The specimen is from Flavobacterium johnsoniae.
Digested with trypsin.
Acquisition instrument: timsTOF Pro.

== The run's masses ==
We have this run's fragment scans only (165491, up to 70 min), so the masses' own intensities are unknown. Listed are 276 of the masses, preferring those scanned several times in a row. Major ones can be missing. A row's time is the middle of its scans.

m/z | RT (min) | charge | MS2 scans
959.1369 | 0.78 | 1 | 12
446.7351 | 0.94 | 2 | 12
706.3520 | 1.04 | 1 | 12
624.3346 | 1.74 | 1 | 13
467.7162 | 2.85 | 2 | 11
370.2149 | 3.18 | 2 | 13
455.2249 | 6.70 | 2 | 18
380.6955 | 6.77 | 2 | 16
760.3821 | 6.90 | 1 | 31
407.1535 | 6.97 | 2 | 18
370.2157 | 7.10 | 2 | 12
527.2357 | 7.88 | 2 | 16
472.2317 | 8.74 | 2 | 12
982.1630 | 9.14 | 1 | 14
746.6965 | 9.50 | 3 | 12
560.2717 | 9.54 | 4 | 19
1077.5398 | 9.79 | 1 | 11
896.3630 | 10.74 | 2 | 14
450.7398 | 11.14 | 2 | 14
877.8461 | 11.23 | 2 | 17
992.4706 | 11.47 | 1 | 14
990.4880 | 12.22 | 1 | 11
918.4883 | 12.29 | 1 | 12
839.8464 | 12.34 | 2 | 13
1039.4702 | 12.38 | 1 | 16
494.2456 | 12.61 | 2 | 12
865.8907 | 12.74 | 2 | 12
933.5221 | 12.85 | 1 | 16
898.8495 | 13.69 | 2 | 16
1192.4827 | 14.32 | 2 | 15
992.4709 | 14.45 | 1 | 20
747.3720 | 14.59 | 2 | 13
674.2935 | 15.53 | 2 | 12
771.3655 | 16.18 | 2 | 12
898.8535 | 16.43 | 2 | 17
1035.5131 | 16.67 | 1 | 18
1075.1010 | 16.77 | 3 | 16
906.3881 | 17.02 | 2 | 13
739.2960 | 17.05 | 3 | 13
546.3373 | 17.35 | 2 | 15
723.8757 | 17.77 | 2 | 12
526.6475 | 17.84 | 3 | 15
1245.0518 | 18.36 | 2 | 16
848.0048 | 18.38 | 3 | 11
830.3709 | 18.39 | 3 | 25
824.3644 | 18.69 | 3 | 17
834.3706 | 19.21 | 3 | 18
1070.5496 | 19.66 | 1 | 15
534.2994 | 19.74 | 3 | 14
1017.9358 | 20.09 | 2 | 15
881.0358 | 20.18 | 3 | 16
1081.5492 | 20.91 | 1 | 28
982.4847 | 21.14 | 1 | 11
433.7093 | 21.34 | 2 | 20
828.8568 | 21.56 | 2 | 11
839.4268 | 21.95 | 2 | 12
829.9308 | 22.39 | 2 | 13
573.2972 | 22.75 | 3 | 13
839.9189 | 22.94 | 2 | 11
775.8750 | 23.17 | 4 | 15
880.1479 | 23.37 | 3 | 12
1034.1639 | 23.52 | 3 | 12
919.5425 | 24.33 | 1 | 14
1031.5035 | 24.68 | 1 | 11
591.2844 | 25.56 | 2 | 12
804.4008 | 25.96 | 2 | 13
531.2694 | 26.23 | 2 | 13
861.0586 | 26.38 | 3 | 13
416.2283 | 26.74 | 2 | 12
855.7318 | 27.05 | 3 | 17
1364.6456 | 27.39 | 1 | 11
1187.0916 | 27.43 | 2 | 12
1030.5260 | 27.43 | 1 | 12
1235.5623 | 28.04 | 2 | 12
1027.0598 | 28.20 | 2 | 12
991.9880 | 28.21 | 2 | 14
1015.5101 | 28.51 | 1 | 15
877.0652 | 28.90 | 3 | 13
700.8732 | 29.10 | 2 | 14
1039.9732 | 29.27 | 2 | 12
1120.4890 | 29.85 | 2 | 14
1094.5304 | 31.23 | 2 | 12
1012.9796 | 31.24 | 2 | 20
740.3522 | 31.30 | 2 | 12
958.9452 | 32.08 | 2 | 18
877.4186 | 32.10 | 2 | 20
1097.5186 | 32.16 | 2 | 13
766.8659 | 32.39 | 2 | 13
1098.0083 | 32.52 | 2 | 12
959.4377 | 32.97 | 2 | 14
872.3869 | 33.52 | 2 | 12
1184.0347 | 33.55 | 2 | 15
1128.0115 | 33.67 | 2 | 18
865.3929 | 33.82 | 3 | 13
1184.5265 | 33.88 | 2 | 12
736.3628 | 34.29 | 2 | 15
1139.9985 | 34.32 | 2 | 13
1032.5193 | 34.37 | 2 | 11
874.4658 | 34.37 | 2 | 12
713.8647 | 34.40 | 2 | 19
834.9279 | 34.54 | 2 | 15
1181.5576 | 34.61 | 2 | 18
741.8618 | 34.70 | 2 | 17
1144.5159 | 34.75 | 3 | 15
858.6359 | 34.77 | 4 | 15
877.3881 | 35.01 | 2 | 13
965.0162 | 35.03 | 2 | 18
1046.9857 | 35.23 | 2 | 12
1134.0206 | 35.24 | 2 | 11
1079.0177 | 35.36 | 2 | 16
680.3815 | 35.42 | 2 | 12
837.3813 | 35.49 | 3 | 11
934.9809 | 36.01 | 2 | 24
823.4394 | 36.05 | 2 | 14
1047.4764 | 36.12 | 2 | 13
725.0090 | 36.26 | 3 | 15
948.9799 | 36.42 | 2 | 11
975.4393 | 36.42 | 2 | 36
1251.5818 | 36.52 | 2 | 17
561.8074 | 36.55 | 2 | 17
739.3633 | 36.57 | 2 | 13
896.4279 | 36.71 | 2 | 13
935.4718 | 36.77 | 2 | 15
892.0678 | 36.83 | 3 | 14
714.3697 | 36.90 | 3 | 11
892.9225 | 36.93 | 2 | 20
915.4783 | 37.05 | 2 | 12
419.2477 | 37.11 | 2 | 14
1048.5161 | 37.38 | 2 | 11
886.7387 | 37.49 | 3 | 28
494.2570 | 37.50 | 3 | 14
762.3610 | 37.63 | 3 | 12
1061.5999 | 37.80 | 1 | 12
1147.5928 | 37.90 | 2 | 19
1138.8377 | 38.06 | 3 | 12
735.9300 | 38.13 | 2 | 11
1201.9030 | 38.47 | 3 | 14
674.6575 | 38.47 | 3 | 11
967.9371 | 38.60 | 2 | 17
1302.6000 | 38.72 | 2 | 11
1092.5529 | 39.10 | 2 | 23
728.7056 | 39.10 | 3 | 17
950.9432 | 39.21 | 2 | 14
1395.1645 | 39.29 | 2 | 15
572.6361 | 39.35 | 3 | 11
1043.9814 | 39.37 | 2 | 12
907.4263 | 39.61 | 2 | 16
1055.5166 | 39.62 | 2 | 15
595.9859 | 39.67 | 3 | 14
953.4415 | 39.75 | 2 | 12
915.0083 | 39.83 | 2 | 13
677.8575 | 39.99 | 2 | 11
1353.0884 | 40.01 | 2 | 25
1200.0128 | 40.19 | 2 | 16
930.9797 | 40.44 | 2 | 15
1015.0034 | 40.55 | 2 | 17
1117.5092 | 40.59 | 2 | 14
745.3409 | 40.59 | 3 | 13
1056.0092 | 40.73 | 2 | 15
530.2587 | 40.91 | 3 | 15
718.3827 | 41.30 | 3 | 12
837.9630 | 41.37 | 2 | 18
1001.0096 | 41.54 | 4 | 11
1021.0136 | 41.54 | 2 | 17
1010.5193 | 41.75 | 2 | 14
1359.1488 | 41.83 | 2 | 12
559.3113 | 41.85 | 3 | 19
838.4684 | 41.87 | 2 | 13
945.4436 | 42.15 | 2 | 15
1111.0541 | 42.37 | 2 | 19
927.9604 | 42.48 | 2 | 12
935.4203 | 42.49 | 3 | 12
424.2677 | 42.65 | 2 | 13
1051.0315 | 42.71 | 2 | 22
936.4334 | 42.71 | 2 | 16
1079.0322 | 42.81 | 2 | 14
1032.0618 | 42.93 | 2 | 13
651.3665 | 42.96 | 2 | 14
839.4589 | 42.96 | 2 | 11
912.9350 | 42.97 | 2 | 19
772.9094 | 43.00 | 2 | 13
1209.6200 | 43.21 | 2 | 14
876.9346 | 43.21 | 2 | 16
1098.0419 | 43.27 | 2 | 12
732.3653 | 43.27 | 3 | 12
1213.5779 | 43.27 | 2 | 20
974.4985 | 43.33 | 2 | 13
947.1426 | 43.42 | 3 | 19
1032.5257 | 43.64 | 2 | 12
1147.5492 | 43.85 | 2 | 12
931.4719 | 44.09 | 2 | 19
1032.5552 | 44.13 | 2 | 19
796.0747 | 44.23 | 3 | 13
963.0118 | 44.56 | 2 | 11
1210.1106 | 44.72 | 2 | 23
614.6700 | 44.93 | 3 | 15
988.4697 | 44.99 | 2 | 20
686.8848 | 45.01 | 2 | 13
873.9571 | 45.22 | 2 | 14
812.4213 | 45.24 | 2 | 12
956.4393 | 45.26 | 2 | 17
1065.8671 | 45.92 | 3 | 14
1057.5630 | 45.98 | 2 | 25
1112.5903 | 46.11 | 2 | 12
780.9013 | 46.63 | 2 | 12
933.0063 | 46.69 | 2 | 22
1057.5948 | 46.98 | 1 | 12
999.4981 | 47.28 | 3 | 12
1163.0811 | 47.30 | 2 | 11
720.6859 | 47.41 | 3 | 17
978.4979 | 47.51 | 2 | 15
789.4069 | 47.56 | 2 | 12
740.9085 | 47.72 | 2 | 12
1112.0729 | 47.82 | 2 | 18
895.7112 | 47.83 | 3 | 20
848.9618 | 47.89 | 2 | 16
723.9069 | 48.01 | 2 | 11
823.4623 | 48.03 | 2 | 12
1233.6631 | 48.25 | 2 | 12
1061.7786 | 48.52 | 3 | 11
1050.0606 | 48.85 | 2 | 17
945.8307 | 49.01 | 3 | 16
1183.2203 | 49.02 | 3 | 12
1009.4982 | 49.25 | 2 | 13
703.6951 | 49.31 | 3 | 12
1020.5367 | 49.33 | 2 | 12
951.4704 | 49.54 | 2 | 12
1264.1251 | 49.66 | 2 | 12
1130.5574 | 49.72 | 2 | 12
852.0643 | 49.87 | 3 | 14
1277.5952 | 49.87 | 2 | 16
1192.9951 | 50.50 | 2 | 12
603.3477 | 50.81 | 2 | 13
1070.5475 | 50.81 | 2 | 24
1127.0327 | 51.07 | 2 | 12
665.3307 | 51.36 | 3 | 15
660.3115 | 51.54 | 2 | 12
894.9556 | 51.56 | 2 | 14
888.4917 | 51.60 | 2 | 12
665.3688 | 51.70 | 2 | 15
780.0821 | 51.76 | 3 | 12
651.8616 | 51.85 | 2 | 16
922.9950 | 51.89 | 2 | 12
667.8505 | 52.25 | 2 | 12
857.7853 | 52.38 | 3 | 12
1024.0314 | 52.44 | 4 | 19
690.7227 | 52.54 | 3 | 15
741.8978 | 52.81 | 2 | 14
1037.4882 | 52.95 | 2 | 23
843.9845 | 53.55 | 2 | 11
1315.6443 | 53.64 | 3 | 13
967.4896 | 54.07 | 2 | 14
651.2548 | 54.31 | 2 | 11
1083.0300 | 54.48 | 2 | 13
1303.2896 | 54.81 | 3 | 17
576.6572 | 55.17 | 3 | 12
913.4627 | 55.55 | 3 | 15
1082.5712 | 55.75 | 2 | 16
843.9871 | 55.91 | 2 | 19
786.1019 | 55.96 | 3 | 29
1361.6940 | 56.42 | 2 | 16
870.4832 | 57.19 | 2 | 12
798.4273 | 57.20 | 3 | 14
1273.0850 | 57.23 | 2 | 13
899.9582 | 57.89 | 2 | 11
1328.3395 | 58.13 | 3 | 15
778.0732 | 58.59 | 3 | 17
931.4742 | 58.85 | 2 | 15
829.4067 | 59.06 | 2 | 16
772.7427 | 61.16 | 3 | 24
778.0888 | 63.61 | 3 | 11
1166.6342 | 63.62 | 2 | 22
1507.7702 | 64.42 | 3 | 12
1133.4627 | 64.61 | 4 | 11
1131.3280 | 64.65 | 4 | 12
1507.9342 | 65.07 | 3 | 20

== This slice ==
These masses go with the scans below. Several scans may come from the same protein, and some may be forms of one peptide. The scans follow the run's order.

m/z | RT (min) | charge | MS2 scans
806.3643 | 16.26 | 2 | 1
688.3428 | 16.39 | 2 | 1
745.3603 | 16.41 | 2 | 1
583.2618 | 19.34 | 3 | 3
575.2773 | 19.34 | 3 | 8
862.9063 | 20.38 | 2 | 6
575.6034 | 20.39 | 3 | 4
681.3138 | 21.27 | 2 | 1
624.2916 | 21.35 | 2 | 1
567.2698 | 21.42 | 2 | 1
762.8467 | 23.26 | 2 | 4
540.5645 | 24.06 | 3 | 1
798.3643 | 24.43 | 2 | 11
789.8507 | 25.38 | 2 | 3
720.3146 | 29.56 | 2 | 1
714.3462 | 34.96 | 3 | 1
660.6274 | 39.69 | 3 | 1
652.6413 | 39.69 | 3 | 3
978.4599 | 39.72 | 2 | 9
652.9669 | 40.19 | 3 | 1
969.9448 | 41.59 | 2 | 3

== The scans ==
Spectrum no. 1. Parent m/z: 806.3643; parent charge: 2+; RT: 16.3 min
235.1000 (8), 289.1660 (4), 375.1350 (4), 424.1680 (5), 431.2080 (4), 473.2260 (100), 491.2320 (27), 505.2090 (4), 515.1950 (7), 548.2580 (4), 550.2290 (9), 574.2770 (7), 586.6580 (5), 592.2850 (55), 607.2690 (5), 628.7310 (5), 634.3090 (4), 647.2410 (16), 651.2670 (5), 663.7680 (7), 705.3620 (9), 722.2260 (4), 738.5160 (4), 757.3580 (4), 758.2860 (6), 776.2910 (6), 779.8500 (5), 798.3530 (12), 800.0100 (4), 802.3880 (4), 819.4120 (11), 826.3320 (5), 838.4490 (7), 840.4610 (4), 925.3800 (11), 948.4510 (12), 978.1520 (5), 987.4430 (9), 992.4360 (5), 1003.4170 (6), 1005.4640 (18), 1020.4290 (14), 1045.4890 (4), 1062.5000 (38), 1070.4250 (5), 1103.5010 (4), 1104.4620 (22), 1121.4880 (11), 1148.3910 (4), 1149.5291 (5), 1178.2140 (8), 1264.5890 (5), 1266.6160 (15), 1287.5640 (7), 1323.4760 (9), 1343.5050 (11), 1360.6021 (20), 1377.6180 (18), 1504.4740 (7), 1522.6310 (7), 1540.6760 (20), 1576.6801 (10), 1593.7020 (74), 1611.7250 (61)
Sequences that fit: {"AYNNSGGENITW[Oxidation]NR": "probable, 90%"}
Fragment annotation: 289.1660 (y2 +NR); 491.2320 (y3 +W[Oxidation]); 592.2850 (y4 +T); 705.3620 (y5 +I); 819.4120 (y6 +N); 948.4510 (y7 +E); 1005.4640 (y8 +G); 1062.5000 (y9 +G); 1149.5291 (y10 +S); 1377.6180 (y12 +NN); 1540.6760 (y13 +Y); 550.2290 (b5); 1020.4290 (b10); 1121.4880 (b11 +T); 473.2260 (y3-H2O); 574.2770 (y4-H2O); 802.3880 (y6-NH3); 1045.4890 (y9-NH3); 1360.6021 (y12-NH3); 647.2410 (b7-NH3); 776.2910 (b8-NH3); 1003.4170 (b10-NH3); 1104.4620 (b11-NH3); 1611.7250 (parent)

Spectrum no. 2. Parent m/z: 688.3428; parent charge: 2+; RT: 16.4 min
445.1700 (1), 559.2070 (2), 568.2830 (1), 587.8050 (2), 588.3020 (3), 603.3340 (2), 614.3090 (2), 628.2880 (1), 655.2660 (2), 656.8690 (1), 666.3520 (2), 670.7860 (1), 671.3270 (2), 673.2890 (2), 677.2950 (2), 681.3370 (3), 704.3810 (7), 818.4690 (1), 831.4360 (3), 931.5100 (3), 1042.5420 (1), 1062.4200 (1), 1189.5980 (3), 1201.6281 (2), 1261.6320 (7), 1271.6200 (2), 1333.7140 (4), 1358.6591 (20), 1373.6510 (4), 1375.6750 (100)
Sequences that fit: {"NSGGENITWNRK": "probable, 90%"}
Fragment annotation: 603.3340 (y4); 704.3810 (y5 +T); 931.5100 (y7 +NI); 587.8050 (y10++ +GGE); 1261.6320 (y11 +S); 445.1700 (b5); 559.2070 (b6 +N); 1042.5420 (y8-H2O); 655.2660 (b7-NH3); 1375.6750 (parent)

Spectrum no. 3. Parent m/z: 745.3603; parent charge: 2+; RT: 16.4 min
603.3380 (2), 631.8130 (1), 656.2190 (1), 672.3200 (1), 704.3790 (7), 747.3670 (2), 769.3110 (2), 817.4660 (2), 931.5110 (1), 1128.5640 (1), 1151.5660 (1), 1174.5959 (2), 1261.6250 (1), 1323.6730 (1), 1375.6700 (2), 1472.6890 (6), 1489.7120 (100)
Relative to scan 2, this peptide measures about 114.04 Da heavier. Shared peaks include scan 2's y4, y5, y7 and y11.
Sequences that fit: {"NNSGGENITWNRK": "confident, 99%"}
Fragment annotation: 603.3380 (y4); 704.3790 (y5 +T); 817.4660 (y6 +I); 931.5110 (y7 +N); 1174.5959 (y10 +GGE); 1261.6250 (y11 +S); 1375.6700 (y12 +N); 656.2190 (b7-NH3); 769.3110 (b8-NH3); 1489.7120 (parent)

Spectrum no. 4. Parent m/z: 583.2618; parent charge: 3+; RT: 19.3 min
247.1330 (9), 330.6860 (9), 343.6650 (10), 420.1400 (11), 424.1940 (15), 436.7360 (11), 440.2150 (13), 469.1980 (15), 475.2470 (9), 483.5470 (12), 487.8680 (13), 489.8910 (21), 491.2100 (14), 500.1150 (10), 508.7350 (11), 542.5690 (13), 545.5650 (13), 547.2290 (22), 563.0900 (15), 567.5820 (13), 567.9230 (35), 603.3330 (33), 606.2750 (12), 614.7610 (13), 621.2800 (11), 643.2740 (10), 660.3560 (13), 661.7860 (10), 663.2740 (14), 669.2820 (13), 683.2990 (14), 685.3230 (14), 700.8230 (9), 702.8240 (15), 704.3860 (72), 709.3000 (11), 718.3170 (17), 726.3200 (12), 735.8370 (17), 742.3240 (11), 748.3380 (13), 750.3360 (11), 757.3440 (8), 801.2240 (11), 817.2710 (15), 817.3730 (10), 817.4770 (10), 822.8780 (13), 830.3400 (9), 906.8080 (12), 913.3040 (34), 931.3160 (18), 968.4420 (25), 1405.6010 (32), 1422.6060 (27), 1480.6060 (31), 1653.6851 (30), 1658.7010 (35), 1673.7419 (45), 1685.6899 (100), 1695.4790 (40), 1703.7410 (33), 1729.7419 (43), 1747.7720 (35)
Sequences that fit: {"AYNNSGGENITWNRK, carrying an aluminium ion in place of three protons (+23.958 Da) at an undetermined site": "possible, 40%"}
Fragment annotation: 603.3330 (y4); 704.3860 (y5 +T); 817.4770 (y6 +I); 757.3440 (y13++); 817.2710 (b8); 931.3160 (b9 +N); 748.3380 (y13-H2O++); 913.3040 (b9-H2O); 1747.7720 (parent)

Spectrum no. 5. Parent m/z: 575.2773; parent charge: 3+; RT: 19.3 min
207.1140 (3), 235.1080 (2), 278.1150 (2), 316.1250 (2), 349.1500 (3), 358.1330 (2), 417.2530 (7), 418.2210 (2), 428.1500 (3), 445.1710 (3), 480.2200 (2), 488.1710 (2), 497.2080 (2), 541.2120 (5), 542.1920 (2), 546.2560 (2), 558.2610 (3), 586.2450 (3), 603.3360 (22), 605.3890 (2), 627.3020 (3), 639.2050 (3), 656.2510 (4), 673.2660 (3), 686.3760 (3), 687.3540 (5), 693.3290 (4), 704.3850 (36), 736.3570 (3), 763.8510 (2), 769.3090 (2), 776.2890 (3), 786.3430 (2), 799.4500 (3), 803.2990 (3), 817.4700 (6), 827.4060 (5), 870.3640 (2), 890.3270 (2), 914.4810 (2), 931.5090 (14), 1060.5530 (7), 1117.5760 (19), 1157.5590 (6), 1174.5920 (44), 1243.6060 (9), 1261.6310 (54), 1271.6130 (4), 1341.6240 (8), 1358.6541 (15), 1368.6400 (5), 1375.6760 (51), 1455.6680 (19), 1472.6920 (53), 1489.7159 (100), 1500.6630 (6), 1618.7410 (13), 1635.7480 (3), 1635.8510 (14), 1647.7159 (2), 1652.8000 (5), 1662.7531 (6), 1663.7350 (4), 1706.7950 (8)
Against scan 3, the neutral mass is about 234.10 Da heavier. The peaks in common include that scan's y4, y5, y6, y7, y10, y11 and y12.
Sequences that fit: {"AYNNSGGENITWNRK": "confident, 99%"}
Fragment annotation: 417.2530 (y3 +NRK); 603.3360 (y4 +W); 704.3850 (y5 +T); 817.4700 (y6 +I); 931.5090 (y7 +N); 1060.5530 (y8 +E); 1117.5760 (y9 +G); 1174.5920 (y10 +G); 1261.6310 (y11 +S); 1375.6760 (y12 +N); 1489.7159 (y13 +N); 235.1080 (b2 +AY); 349.1500 (b3 +N); 686.3760 (y5-H2O); 687.3540 (y5-NH3); 799.4500 (y6-H2O); 914.4810 (y7-NH3); 1358.6541 (y12-NH3); 1472.6920 (y13-NH3); 736.3570 (y13-H2O++); 1635.7480 (y14-NH3); 776.2890 (b8-NH3); 890.3270 (b9-NH3); 207.1140 (a2); 278.1150 (internal-YN); 316.1250 (internal-NNS); 358.1330 (internal-GGEN)

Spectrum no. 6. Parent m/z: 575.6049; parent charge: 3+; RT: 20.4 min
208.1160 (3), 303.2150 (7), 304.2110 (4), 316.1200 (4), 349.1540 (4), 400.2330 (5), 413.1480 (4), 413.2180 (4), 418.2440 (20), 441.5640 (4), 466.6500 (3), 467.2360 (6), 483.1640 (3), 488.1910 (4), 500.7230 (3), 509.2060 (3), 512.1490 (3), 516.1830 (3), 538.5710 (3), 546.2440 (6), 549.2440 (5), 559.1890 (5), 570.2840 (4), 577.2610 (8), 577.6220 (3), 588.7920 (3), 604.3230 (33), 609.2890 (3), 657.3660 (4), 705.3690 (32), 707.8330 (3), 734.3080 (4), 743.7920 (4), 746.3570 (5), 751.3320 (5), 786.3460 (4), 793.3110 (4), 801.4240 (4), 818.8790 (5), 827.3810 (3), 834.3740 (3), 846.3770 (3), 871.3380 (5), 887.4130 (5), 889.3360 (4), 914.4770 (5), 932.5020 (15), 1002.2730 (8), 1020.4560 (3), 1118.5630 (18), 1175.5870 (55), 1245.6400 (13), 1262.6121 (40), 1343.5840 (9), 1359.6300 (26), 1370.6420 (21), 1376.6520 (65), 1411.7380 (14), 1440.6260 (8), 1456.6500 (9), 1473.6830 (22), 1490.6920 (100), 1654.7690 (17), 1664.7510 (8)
Compared with scan 5, this peptide measures about 0.98 Da heavier. Recurring here: that scan's b3. Moved by the same mass: that scan's y3 to 418.2440, y4 to 604.3230, y5 to 705.3690, y7 to 932.5020, y9 to 1118.5630.
Sequences that fit: {"AYNNSGGENITWN[Deamidated]RK": "confident, 98%"}
Fragment annotation: 303.2150 (y2 +RK); 418.2440 (y3 +N[Deamidated]); 604.3230 (y4 +W); 705.3690 (y5 +T); 932.5020 (y7 +NI); 1118.5630 (y9 +GE); 1175.5870 (y10 +G); 1262.6121 (y11 +S); 1376.6520 (y12 +N); 1490.6920 (y13 +N); 827.3810 (y14++ +Y); 349.1540 (b3 +AYN); 793.3110 (b8); 1020.4560 (b10 +NI); 400.2330 (y3-H2O); 801.4240 (y6-NH3); 914.4770 (y7-H2O); 1359.6300 (y12-NH3); 1473.6830 (y13-NH3); 818.8790 (y14-NH3++); 889.3360 (b9-H2O)

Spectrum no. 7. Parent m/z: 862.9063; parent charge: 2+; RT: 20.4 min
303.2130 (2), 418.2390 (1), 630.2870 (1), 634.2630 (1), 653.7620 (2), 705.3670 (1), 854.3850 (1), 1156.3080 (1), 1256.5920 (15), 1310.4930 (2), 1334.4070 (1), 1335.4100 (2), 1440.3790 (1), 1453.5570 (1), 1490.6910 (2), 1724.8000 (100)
Same neutral mass as scan 6, at another charge and at about the same time. Shared peaks include scan 6's y2, y3, y5 and y13.
Sequences that fit: {"AYNNSGGENITWN[Deamidated]RK": "probable, 85%"}
Fragment annotation: 303.2130 (y2 +RK); 418.2390 (y3 +N[Deamidated]); 705.3670 (y5 +TW); 1490.6910 (y13); 854.3850 (parent-NH3++); 1724.8000 (parent)

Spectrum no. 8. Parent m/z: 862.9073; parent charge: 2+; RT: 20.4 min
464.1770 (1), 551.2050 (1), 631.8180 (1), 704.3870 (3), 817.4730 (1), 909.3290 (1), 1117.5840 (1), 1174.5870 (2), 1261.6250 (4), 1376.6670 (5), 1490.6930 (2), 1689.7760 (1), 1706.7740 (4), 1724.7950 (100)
Against scan 5, the neutral mass is about 0.99 Da heavier. Shared peaks include scan 5's y5, y6, y9, y10 and y11. Moved by the same mass: that scan's y12 to 1376.6670, y13 to 1490.6930.
Sequences that fit: {"AYNN[Deamidated]SGGENITWNRK": "probable, 90%", "AYN[Deamidated]NSGGENITWNRK": "unlikely, 10%"}
Fragment annotation for the first candidate: 704.3870 (y5); 817.4730 (y6 +I); 1117.5840 (y9 +GEN); 1174.5870 (y10 +G); 1261.6250 (y11 +S); 1376.6670 (y12 +N[Deamidated]); 1490.6930 (y13 +N); 464.1770 (b4); 551.2050 (b5 +S); 1724.7950 (parent)

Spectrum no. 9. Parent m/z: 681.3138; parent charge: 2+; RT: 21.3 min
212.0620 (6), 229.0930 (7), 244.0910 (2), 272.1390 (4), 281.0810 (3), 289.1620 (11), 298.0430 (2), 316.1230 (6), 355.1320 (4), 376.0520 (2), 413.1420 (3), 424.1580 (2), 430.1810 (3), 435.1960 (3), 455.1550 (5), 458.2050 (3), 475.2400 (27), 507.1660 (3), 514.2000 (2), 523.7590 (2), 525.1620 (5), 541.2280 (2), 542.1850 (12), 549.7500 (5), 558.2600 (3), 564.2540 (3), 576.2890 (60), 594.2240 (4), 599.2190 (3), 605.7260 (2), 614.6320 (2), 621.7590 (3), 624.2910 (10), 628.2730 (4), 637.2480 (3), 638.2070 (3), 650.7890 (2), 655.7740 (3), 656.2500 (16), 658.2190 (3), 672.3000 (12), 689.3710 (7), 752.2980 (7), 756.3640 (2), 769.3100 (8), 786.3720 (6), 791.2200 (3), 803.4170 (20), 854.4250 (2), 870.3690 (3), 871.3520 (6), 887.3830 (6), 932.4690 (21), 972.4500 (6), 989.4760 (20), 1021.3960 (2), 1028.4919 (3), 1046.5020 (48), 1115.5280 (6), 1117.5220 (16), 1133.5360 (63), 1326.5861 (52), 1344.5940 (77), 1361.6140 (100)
Compared with scan 3, this peptide measures about 128.09 Da lighter. Moved by the same mass: that scan's y4 to 475.2400 (y3 here), y5 to 576.2890 (y4 here), y6 to 689.3710 (y5 here), y7 to 803.4170 (y6 here), y10 to 1046.5020 (y9 here).
Sequences that fit: {"NNSGGENITWNR": "confident, 99%"}
Fragment annotation: 289.1620 (y2 +NR); 475.2400 (y3 +W); 576.2890 (y4 +T); 689.3710 (y5 +I); 803.4170 (y6 +N); 932.4690 (y7 +E); 989.4760 (y8 +G); 1046.5020 (y9 +G); 523.7590 (y9++); 1133.5360 (y10 +S); 624.2910 (y11++ +N); 229.0930 (b2 +NN); 316.1230 (b3 +S); 887.3830 (b9); 272.1390 (y2-NH3); 972.4500 (y8-NH3); 1028.4919 (y9-H2O); 1115.5280 (y10-H2O); 558.2600 (y10-H2O++); 355.1320 (b4-H2O); 413.1420 (b5-NH3); 542.1850 (b6-NH3); 769.3100 (b8-NH3); 870.3690 (b9-NH3); 672.3000 (parent-H2O++); 1361.6140 (parent); 244.0910 (internal-EN)

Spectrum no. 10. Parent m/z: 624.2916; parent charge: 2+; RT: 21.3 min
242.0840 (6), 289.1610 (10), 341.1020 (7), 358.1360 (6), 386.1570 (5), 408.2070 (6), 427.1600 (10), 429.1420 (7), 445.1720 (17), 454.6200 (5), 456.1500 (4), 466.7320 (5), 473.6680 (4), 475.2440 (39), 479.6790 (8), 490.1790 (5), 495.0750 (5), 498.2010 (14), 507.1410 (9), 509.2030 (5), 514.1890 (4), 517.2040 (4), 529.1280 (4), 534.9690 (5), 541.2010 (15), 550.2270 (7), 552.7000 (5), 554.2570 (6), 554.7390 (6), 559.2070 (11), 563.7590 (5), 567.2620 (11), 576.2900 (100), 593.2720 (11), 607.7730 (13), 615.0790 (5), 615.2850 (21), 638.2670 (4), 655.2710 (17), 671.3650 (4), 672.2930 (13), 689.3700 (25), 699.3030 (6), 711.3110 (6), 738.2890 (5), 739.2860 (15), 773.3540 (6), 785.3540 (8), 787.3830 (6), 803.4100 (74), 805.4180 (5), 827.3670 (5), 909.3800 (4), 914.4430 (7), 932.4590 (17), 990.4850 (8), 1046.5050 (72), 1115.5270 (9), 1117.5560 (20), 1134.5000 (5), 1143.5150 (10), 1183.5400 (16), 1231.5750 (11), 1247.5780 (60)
Against scan 9, the neutral mass is about 114.04 Da lighter. Recurring here: scan 9's y2, y3, y4, y5, y6, y7 and y9. Moved by the same mass, divided by the ion's charge: scan 9's b9 to 773.3540 (b8 here), y9++ to 466.7320 (y7++ here), y11++ to 567.2620 (y10++ here).
Sequences that fit: {"NSGGENITWNR": "confident, 99%"}
Fragment annotation: 289.1610 (y2 +NR); 475.2440 (y3 +W); 576.2900 (y4 +T); 689.3700 (y5 +I); 803.4100 (y6 +N); 932.4590 (y7 +E); 466.7320 (y7++); 1046.5050 (y9 +GG); 567.2620 (y10++ +S); 445.1720 (b5); 559.2070 (b6 +N); 672.2930 (b7 +I); 773.3540 (b8 +T); 671.3650 (y5-H2O); 914.4430 (y7-H2O); 1115.5270 (y10-H2O); 427.1600 (b5-H2O); 541.2010 (b6-H2O); 655.2710 (b7-NH3); 615.2850 (parent-H2O++); 1247.5780 (parent); 358.1360 (internal-GGEN)

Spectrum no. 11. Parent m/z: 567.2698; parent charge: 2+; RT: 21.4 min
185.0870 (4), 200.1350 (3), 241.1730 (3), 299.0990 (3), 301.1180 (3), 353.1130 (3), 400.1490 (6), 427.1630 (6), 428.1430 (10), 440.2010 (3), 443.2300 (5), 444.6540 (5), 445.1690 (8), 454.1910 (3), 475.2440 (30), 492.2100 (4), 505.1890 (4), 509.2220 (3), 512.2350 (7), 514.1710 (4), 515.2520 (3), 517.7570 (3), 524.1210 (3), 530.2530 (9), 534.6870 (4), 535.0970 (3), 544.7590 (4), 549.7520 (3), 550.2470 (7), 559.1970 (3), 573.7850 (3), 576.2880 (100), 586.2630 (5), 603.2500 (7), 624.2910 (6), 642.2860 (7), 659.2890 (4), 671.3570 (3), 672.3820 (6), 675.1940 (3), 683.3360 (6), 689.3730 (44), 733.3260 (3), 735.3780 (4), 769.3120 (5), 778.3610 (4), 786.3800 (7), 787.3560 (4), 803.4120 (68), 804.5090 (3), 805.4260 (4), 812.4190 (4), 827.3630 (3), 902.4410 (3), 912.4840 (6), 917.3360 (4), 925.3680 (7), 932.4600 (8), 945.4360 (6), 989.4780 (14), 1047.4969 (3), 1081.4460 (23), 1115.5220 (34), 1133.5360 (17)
Relative to scan 10, the neutral mass is about 114.04 Da lighter. Recurring here: that scan's y3, y4, y5, y6 and y7. Moved by the same mass: that scan's b6 to 445.1690 (b5 here).
Sequences that fit: {"SGGENITWNR": "confident, 99%"}
Fragment annotation: 475.2440 (y3 +WNR); 576.2880 (y4 +T); 689.3730 (y5 +I); 803.4120 (y6 +N); 932.4600 (y7 +E); 989.4780 (y8 +G); 445.1690 (b5); 659.2890 (b7 +IT); 671.3570 (y5-H2O); 786.3800 (y6-NH3); 427.1630 (b5-H2O); 428.1430 (b5-NH3); 827.3630 (b8-H2O); 1133.5360 (parent)

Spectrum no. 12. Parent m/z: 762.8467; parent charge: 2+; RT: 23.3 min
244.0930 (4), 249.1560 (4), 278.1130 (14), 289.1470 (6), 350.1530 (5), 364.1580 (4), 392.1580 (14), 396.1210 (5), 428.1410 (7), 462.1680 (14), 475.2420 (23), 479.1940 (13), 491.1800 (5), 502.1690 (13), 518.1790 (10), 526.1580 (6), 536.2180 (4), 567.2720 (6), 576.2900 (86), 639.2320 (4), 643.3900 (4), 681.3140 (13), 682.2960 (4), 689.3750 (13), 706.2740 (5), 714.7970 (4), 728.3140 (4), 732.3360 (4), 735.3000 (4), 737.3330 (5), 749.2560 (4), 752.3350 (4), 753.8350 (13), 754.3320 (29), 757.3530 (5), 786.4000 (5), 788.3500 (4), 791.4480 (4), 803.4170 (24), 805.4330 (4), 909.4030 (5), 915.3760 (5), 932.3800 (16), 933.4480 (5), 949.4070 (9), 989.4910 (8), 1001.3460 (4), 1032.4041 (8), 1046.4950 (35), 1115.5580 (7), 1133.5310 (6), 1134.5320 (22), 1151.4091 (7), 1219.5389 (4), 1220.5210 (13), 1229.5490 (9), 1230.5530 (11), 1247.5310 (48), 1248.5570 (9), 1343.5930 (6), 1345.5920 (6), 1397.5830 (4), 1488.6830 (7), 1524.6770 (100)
Relative to scan 9, the neutral mass is about 163.07 Da heavier. The peaks in common include that scan's y3, y4, y5, y6, y8, y9 and y10. Moved by the same mass: scan 9's b2 to 392.1580 (b3 here), b3 to 479.1940 (b4 here).
Sequences that fit: {"YNNSGGENITWNR": "confident, 99%"}
Fragment annotation: 475.2420 (y3 +WNR); 576.2900 (y4 +T); 689.3750 (y5 +I); 803.4170 (y6 +N); 989.4910 (y8 +GE); 1046.4950 (y9 +G); 1133.5310 (y10 +S); 567.2720 (y10++); 681.3140 (y12++ +NN); 278.1130 (b2 +YN); 392.1580 (b3 +N); 479.1940 (b4 +S); 536.2180 (b5 +G); 949.4070 (b9); 786.4000 (y6-NH3); 1229.5490 (y11-H2O); 1230.5530 (y11-NH3); 1343.5930 (y12-H2O); 462.1680 (b4-NH3); 932.3800 (b9-NH3); 364.1580 (a3); 753.8350 (parent-H2O++); 754.3320 (parent-NH3++); 1524.6770 (parent); 244.0930 (internal-EN)

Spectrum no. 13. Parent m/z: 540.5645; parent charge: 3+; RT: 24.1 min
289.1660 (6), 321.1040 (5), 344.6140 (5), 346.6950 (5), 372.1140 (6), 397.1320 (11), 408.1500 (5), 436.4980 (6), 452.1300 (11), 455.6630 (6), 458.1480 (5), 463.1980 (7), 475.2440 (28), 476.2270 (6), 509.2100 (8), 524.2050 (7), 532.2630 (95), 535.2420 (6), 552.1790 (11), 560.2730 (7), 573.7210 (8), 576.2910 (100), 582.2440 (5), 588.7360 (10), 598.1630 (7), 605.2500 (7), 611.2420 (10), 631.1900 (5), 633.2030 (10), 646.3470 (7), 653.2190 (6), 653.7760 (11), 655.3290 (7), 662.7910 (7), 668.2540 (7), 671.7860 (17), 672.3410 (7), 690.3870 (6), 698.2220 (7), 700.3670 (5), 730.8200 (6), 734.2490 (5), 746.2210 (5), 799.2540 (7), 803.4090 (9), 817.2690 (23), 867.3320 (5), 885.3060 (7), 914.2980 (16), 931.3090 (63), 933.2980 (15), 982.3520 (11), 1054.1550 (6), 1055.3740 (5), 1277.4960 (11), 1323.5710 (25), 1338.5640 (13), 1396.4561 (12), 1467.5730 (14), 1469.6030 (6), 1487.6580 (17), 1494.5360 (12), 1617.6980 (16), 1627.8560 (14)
Sequences that fit: {"AYNNSGGENITWNR with an aluminium ion in place of three protons (+23.958 Da) (unlocalised)": "possible, 40%"}
Fragment annotation: 289.1660 (y2 +NR); 475.2440 (y3 +W); 576.2910 (y4 +T); 803.4090 (y6 +NI); 463.1980 (b4); 817.2690 (b8); 931.3090 (b9 +N); 672.3410 (y5-NH3); 799.2540 (b8-H2O); 914.2980 (b9-NH3)

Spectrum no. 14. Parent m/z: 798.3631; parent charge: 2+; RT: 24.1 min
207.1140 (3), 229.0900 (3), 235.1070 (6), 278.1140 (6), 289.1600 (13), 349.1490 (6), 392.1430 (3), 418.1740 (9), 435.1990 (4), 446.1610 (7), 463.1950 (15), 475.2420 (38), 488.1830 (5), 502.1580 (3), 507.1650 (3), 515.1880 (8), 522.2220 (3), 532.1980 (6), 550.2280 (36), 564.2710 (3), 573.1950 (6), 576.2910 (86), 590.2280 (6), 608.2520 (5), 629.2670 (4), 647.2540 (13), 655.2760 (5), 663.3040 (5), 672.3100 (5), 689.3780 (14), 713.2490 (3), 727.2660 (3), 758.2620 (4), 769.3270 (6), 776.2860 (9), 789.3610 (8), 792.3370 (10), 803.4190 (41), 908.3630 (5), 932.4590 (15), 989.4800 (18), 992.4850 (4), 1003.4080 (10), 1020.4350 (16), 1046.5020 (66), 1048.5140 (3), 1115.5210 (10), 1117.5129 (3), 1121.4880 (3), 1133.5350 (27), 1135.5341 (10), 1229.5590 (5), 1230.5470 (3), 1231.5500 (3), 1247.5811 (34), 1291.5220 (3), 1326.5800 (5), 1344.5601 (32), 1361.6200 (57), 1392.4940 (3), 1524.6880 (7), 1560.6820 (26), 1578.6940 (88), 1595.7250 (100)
Compared with scan 1, the neutral mass is about 16.00 Da lighter. The peaks in common include scan 1's b5, b10, b11 and y2. Shifted by that mass: scan 1's y3 to 475.2420, y4 to 576.2910, y6 to 803.4190, y7 to 932.4590, y8 to 989.4800.
Sequences that fit: {"AYNNSGGENITWNR": "confident, 99%"}
Fragment annotation: 289.1600 (y2 +NR); 475.2420 (y3 +W); 576.2910 (y4 +T); 689.3780 (y5 +I); 803.4190 (y6 +N); 932.4590 (y7 +E); 989.4800 (y8 +G); 1046.5020 (y9 +G); 1133.5350 (y10 +S); 1247.5811 (y11 +N); 1361.6200 (y12 +N); 1524.6880 (y13 +Y); 235.1070 (b2 +AY); 349.1490 (b3 +N); 463.1950 (b4 +N); 550.2280 (b5 +S); 1020.4350 (b10); 1121.4880 (b11 +T); 1115.5210 (y10-H2O); 1229.5590 (y11-H2O); 1230.5470 (y11-NH3); 672.3100 (y12-H2O++); 446.1610 (b4-NH3); 590.2280 (b6-NH3); 776.2860 (b8-NH3); 1003.4080 (b10-NH3); 207.1140 (a2); 435.1990 (a4); 789.3610 (parent-H2O++); 1595.7250 (parent); 278.1140 (internal-YN); 1231.5500 (y11-NH3 M+1)

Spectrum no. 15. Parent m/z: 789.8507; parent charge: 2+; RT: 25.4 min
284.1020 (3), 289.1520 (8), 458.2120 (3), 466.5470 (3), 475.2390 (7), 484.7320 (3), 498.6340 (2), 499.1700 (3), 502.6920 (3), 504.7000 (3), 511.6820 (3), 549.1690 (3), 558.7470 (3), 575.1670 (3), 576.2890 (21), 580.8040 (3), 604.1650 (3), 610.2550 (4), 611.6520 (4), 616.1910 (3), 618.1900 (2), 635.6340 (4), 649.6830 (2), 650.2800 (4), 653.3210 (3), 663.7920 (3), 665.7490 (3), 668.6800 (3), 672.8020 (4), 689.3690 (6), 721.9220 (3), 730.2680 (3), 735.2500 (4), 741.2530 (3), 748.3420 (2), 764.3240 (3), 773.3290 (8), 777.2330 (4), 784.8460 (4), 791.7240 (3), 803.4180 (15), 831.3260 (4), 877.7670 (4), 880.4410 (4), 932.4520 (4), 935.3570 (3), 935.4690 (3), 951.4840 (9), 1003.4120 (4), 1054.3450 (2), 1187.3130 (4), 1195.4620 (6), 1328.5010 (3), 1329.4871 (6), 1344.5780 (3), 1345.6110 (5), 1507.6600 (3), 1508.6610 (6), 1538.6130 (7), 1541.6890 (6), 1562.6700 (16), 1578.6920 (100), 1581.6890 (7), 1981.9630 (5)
Sequences that fit: {"AYNN[Ammonia-loss]SGGENITWNR": "unlikely, 35%", "AYN[Ammonia-loss]NSGGENITWNR": "unlikely, 35%"}
Fragment annotation for the first candidate: 475.2390 (y3 +WNR); 576.2890 (y4 +T); 689.3690 (y5 +I); 803.4180 (y6 +N); 932.4520 (y7 +E); 1344.5780 (y12); 672.8020 (y12++); 1507.6600 (y13 +Y); 1003.4120 (b10); 458.2120 (y3-NH3); 558.7470 (y10-NH3++); 663.7920 (y12-H2O++); 1578.6920 (parent)

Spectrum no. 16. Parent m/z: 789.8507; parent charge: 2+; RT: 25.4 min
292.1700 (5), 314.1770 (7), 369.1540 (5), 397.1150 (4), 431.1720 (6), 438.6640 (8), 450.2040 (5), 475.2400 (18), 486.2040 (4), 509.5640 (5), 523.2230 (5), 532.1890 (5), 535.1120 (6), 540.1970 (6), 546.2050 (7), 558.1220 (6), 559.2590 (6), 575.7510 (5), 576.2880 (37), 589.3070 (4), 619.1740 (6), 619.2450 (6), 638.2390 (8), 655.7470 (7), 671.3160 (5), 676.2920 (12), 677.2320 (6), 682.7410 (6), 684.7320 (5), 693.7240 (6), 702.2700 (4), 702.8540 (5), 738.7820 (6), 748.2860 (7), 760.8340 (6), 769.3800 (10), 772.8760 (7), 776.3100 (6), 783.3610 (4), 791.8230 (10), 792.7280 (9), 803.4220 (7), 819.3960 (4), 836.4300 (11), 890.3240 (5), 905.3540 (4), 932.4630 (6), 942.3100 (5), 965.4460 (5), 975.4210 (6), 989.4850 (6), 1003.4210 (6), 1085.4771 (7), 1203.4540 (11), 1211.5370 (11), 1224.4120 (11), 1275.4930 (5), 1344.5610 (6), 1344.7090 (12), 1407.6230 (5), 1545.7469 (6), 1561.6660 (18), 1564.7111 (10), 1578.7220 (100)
Sequences that fit: {"AYN[Ammonia-loss]NSGGENITWNR": "unlikely, 20%", "AYNN[Ammonia-loss]SGGENITWNR": "unlikely, 20%"}
Fragment annotation for the first candidate: 475.2400 (y3 +WNR); 576.2880 (y4 +T); 803.4220 (y6 +NI); 932.4630 (y7 +E); 989.4850 (y8 +G); 890.3240 (b9); 1003.4210 (b10 +I); 559.2590 (y4-NH3); 975.4210 (a10)

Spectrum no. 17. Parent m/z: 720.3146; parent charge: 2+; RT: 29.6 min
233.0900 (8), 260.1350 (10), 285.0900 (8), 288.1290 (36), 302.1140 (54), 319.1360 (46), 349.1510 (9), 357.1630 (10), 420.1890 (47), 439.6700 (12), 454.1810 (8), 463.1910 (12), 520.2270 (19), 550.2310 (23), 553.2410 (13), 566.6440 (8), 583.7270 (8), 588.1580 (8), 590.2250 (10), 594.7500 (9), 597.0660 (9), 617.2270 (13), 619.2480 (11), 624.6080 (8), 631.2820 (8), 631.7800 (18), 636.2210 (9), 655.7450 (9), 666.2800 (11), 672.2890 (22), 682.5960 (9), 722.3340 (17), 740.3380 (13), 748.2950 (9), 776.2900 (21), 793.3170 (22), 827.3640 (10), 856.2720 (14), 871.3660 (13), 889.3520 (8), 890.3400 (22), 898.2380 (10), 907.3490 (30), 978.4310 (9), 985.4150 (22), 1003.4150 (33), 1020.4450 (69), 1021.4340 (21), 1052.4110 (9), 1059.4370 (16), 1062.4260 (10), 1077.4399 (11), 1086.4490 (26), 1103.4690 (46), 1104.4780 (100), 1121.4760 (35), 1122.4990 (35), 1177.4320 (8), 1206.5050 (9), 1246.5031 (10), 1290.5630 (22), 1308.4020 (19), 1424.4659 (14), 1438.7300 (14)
Relative to scan 14, the neutral mass is about 156.10 Da lighter. Shared peaks include that scan's b3, b4, b5, b10 and b11. Moved by the same mass: scan 14's y3 to 319.1360 (y2 here), y4 to 420.1890 (y3 here).
Sequences that fit: {"AYNNSGGENITWN": "confident, 99%"}
Fragment annotation: 319.1360 (y2 +WN); 420.1890 (y3 +T); 349.1510 (b3 +AYN); 463.1910 (b4 +N); 550.2310 (b5 +S); 793.3170 (b8 +GGE); 907.3490 (b9 +N); 1020.4450 (b10 +I); 1121.4760 (b11 +T); 302.1140 (y2-NH3); 590.2250 (b6-NH3); 776.2900 (b8-NH3); 889.3520 (b9-H2O); 890.3400 (b9-NH3); 1003.4150 (b10-NH3); 1103.4690 (b11-H2O); 1104.4780 (b11-NH3); 1290.5630 (b12-NH3)

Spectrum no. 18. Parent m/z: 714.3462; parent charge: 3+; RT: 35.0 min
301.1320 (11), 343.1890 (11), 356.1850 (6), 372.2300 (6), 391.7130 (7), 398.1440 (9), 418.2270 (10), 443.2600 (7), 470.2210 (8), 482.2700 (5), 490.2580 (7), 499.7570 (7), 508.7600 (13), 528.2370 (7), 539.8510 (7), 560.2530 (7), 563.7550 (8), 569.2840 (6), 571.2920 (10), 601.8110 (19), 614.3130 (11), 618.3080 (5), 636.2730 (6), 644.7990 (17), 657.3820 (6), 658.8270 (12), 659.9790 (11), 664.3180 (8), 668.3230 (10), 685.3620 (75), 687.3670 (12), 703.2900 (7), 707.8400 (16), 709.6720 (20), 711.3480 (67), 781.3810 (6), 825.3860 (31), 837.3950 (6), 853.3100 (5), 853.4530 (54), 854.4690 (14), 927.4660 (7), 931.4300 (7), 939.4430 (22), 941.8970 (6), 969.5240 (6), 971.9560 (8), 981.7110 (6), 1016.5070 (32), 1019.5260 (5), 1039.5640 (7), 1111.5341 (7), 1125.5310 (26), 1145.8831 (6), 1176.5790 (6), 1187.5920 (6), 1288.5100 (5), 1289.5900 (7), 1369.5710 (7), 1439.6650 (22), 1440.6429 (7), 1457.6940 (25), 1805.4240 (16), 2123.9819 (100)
Sequences that fit: {"K[Carbamidomethyl]SVANGAPAYWNNPYFER": "likely, 70%"}
Fragment annotation: 711.3480 (y5); 825.3860 (y6 +N); 939.4430 (y7 +N); 470.2210 (y7++); 1125.5310 (y8 +W); 644.7990 (y9++ +Y); 372.2300 (b3 +K[Carbamidomethyl]SV); 443.2600 (b4 +A); 685.3620 (b7 +NGA); 343.1890 (b7++); 391.7130 (b8++ +P); 853.4530 (b9 +A); 1016.5070 (b10 +Y); 508.7600 (b10++); 601.8110 (b11++ +W); 658.8270 (b12++ +N); 636.2730 (y9-NH3++); 1439.6650 (y11-NH3); 668.3230 (b7-NH3); 418.2270 (b9-H2O++); 499.7570 (b10-H2O++); 837.3950 (b15-NH3++); 301.1320 (internal-WN)

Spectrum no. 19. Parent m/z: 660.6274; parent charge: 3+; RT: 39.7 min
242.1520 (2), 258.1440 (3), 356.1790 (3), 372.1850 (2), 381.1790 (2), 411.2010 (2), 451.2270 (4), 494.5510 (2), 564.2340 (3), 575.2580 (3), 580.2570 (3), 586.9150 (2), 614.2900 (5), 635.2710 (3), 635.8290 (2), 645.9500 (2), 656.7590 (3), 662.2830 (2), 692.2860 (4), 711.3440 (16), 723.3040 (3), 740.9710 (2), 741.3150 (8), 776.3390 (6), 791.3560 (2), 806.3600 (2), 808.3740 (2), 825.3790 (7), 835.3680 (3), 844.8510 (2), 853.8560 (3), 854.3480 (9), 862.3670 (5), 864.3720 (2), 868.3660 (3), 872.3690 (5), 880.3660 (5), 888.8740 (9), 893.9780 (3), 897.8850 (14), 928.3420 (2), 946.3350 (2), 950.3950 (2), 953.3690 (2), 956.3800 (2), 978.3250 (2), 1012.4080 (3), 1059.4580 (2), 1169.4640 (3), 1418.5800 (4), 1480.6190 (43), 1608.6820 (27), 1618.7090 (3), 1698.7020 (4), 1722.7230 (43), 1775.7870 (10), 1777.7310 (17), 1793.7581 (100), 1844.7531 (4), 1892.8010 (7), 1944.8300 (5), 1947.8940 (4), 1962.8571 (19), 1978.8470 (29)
Sequences that fit: no peptide assigned

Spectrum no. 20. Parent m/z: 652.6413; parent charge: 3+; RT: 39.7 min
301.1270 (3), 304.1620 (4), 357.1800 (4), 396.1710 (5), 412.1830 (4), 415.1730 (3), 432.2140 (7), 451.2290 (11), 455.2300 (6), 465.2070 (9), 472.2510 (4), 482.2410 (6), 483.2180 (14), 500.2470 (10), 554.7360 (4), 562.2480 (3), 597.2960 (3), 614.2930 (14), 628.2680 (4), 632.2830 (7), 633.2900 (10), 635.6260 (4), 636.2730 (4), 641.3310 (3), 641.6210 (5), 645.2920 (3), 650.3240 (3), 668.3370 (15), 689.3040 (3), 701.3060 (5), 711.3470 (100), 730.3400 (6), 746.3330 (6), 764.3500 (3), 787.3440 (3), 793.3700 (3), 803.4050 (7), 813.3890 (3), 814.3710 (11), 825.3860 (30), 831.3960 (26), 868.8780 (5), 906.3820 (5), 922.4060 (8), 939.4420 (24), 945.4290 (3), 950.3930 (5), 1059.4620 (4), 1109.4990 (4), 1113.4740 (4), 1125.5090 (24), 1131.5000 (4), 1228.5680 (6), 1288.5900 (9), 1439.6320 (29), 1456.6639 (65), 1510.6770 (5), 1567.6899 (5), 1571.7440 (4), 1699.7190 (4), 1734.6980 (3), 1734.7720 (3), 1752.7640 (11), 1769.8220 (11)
Sequences that fit: {"SVANGAPAYWNNPYFER": "confident, 99%"}
Fragment annotation: 304.1620 (y2 +ER); 451.2290 (y3 +F); 614.2930 (y4 +Y); 711.3470 (y5 +P); 825.3860 (y6 +N); 939.4420 (y7 +N); 1125.5090 (y8 +W); 1288.5900 (y9 +Y); 1456.6639 (y11 +PA); 764.3500 (y12++ +A); 1769.8220 (y15 +ANG); 500.2470 (b6); 597.2960 (b7 +P); 668.3370 (b8 +A); 831.3960 (b9 +Y); 922.4060 (y7-NH3); 554.7360 (y8-NH3++); 636.2730 (y9-NH3++); 1439.6320 (y11-NH3); 1510.6770 (y12-NH3); 1567.6899 (y13-NH3); 1752.7640 (y15-NH3); 412.1830 (b5-NH3); 482.2410 (b6-H2O); 483.2180 (b6-NH3); 650.3240 (b8-H2O); 813.3890 (b9-H2O); 814.3710 (b9-NH3); 472.2510 (a6); 803.4050 (a9); 301.1270 (internal-WN); 415.1730 (internal-WNN); 632.2830 (internal-PAYWN)

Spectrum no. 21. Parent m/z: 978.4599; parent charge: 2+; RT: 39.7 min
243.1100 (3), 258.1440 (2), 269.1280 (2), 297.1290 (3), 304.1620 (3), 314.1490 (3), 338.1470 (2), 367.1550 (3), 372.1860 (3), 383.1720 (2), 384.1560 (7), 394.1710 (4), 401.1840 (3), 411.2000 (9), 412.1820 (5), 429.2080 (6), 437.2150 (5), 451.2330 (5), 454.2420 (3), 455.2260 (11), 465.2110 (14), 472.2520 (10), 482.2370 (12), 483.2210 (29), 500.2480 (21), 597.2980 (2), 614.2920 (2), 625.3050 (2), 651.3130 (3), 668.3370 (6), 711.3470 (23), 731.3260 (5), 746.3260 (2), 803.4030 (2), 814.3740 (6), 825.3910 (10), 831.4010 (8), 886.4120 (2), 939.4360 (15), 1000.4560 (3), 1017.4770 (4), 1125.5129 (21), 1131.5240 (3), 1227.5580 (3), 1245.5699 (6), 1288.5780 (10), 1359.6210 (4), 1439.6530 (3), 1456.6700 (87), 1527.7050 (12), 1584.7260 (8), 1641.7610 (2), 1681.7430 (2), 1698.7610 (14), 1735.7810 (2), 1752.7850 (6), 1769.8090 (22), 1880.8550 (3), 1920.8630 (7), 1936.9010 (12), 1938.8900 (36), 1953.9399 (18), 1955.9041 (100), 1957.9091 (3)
The same neutral mass as scan 20, at another charge and at about the same time. The peaks in common include scan 20's y4, y5, y6, y7, y8, y9, y11 and y15.
Sequences that fit: {"SVANGAPAYWNNPYFER": "confident, 99%"}
Fragment annotation: 304.1620 (y2 +ER); 451.2330 (y3 +F); 614.2920 (y4 +Y); 711.3470 (y5 +P); 825.3910 (y6 +N); 939.4360 (y7 +N); 1125.5129 (y8 +W); 1288.5780 (y9 +Y); 1359.6210 (y10 +A); 1456.6700 (y11 +P); 1527.7050 (y12 +A); 1584.7260 (y13 +G); 1698.7610 (y14 +N); 1769.8090 (y15 +A); 258.1440 (b3 +SVA); 372.1860 (b4 +N); 429.2080 (b5 +G); 500.2480 (b6 +A); 597.2980 (b7 +P); 668.3370 (b8 +A); 831.4010 (b9 +Y); 1017.4770 (b10 +W); 1131.5240 (b11 +N); 1245.5699 (b12 +N); 1439.6530 (y11-NH3); 1681.7430 (y14-NH3); 1752.7850 (y15-NH3); 411.2000 (b5-H2O); 412.1820 (b5-NH3); 482.2370 (b6-H2O); 483.2210 (b6-NH3); 651.3130 (b8-NH3); 814.3740 (b9-NH3); 1000.4560 (b10-NH3); 1227.5580 (b12-H2O); 472.2520 (a6); 803.4030 (a9); 1955.9041 (parent); 243.1100 (internal-ANG); 314.1490 (internal-ANGA); 746.3260 (internal-PAYWNN)

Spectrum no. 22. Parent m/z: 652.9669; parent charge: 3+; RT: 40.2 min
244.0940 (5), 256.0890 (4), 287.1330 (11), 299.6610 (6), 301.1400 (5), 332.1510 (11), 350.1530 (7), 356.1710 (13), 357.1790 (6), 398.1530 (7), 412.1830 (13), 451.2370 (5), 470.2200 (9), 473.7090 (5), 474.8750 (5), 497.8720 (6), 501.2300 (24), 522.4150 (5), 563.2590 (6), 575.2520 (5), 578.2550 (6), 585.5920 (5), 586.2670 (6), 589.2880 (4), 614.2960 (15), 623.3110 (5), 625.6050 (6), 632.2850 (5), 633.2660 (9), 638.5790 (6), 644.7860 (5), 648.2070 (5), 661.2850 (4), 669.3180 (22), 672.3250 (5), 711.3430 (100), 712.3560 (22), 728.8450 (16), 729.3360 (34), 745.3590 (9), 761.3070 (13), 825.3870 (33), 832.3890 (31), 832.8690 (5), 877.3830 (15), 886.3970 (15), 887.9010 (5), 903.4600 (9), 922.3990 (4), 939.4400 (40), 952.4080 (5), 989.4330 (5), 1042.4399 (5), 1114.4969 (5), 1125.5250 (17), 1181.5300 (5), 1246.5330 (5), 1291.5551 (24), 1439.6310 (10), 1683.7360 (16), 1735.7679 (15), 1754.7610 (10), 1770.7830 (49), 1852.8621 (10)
Relative to scan 21, this peptide measures about 0.97 Da heavier. Shared peaks include scan 21's y3, y4, y5, y6, y7 and y8. Moved by the same mass: that scan's b6 to 501.2300, b8 to 669.3180, b9 to 832.3890, b12 to 1246.5330, y15 to 1770.7830.
Sequences that fit: {"SVAN[Deamidated]GAPAYWNNPYFER": "probable, 95%"}
Fragment annotation: 451.2370 (y3 +FER); 614.2960 (y4 +Y); 711.3430 (y5 +P); 356.1710 (y5++); 825.3870 (y6 +N); 939.4400 (y7 +N); 470.2200 (y7++); 1125.5250 (y8 +W); 563.2590 (y8++); 644.7860 (y9++ +Y); 728.8450 (y11++ +PA); 1770.7830 (y15); 501.2300 (b6); 669.3180 (b8 +PA); 832.3890 (b9 +Y); 1246.5330 (b12 +WNN); 287.1330 (y2-NH3); 922.3990 (y7-NH3); 1439.6310 (y11-NH3); 877.3830 (y15-NH3++); 1852.8621 (y16-NH3); 412.1830 (b5-H2O); 1114.4969 (b11-H2O); 244.0940 (internal-AN[Deamidated]G); 632.2850 (internal-PAYWN)

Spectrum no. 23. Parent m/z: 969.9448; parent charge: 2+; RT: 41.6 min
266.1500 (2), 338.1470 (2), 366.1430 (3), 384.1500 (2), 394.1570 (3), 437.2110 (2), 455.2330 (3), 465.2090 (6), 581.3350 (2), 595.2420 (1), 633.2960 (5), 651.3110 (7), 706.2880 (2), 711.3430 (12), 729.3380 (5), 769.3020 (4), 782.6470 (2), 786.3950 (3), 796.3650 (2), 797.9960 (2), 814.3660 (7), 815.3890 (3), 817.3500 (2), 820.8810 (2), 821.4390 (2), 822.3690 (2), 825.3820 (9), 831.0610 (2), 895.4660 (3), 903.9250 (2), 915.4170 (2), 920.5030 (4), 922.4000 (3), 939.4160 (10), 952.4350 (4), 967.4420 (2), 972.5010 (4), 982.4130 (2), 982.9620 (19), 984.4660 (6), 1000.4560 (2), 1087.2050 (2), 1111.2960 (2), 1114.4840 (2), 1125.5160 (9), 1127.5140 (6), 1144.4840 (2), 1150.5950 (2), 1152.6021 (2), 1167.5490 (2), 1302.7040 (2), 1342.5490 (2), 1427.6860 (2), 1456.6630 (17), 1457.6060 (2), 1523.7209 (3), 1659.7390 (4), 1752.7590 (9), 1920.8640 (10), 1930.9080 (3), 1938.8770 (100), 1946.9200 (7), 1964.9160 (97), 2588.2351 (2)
Sequences that fit: {"SVAN[Ammonia-loss]GAPAYWNNPYFER": "unlikely, 35%"}
Fragment annotation: 711.3430 (y5); 825.3820 (y6 +N); 939.4160 (y7 +N); 1125.5160 (y8 +W); 1456.6630 (y11 +PAY); 1752.7590 (y15); 651.3110 (b8); 814.3660 (b9 +Y); 1000.4560 (b10 +W); 1114.4840 (b11 +N); 922.4000 (y7-NH3); 465.2090 (b6-H2O); 633.2960 (b8-H2O); 796.3650 (b9-H2O); 1938.8770 (parent)

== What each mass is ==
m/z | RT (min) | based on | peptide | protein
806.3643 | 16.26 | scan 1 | AYNNSGGENITW[Oxidation]NR | SusC-like TonB-dependent receptor (A5FMY7)
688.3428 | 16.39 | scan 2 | NSGGENITWNRK | SusC-like TonB-dependent receptor (A5FMY7)
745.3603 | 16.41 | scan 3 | NNSGGENITWNRK | SusC-like TonB-dependent receptor (A5FMY7)
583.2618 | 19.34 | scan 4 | AYNNSGGENITWNRK plus an aluminium ion in place of three protons (+23.958 Da), site not determined (only a guess) | SusC-like TonB-dependent receptor (A5FMY7), if the peptide is right
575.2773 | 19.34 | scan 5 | AYNNSGGENITWNRK | SusC-like TonB-dependent receptor (A5FMY7)
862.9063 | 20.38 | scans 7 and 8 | AYNN[Deamidated]SGGENITWNRK (site uncertain) | SusC-like TonB-dependent receptor (A5FMY7)
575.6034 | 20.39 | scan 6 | AYNNSGGENITWN[Deamidated]RK | SusC-like TonB-dependent receptor (A5FMY7)
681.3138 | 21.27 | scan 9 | NNSGGENITWNR | SusC-like TonB-dependent receptor (A5FMY7)
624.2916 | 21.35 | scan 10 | NSGGENITWNR | SusC-like TonB-dependent receptor (A5FMY7)
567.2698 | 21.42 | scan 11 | SGGENITWNR | SusC-like TonB-dependent receptor (A5FMY7)
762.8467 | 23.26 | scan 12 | YNNSGGENITWNR | SusC-like TonB-dependent receptor (A5FMY7)
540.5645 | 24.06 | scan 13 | AYNNSGGENITWNR + an aluminium ion in place of three protons (+23.958 Da) (site open) (only a guess) | SusC-like TonB-dependent receptor (A5FMY7), if the peptide is right
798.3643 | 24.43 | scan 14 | AYNNSGGENITWNR | SusC-like TonB-dependent receptor (A5FMY7)
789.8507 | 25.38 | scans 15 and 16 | AYNN[Ammonia-loss]SGGENITWNR (only a guess) | SusC-like TonB-dependent receptor (A5FMY7), if the peptide is right
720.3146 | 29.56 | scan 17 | AYNNSGGENITWN | SusC-like TonB-dependent receptor (A5FMY7)
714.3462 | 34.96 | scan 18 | K[Carbamidomethyl]SVANGAPAYWNNPYFER (uncertain) | SusC-like TonB-dependent receptor (A5FMY7), if the peptide is right
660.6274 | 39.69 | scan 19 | not assigned | -
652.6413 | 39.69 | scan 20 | SVANGAPAYWNNPYFER | SusC-like TonB-dependent receptor (A5FMY7)
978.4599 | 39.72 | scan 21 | SVANGAPAYWNNPYFER | SusC-like TonB-dependent receptor (A5FMY7)
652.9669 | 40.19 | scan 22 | SVAN[Deamidated]GAPAYWNNPYFER | SusC-like TonB-dependent receptor (A5FMY7)
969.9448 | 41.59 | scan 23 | SVAN[Ammonia-loss]GAPAYWNNPYFER (only a guess) | SusC-like TonB-dependent receptor (A5FMY7), if the peptide is right

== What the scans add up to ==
- Scans 1, 2, 3, 5, 6, 7, 8, 9, 10, 11, 12, 14, 17, 20, 21 and 22: 10 peptides of SusC-like TonB-dependent receptor (Fjoh_0403, A5FMY7). These scans cover residues 458-489 of its 1083 residues. Scans 4, 13, 15, 16, 18 and 23 may belong here too.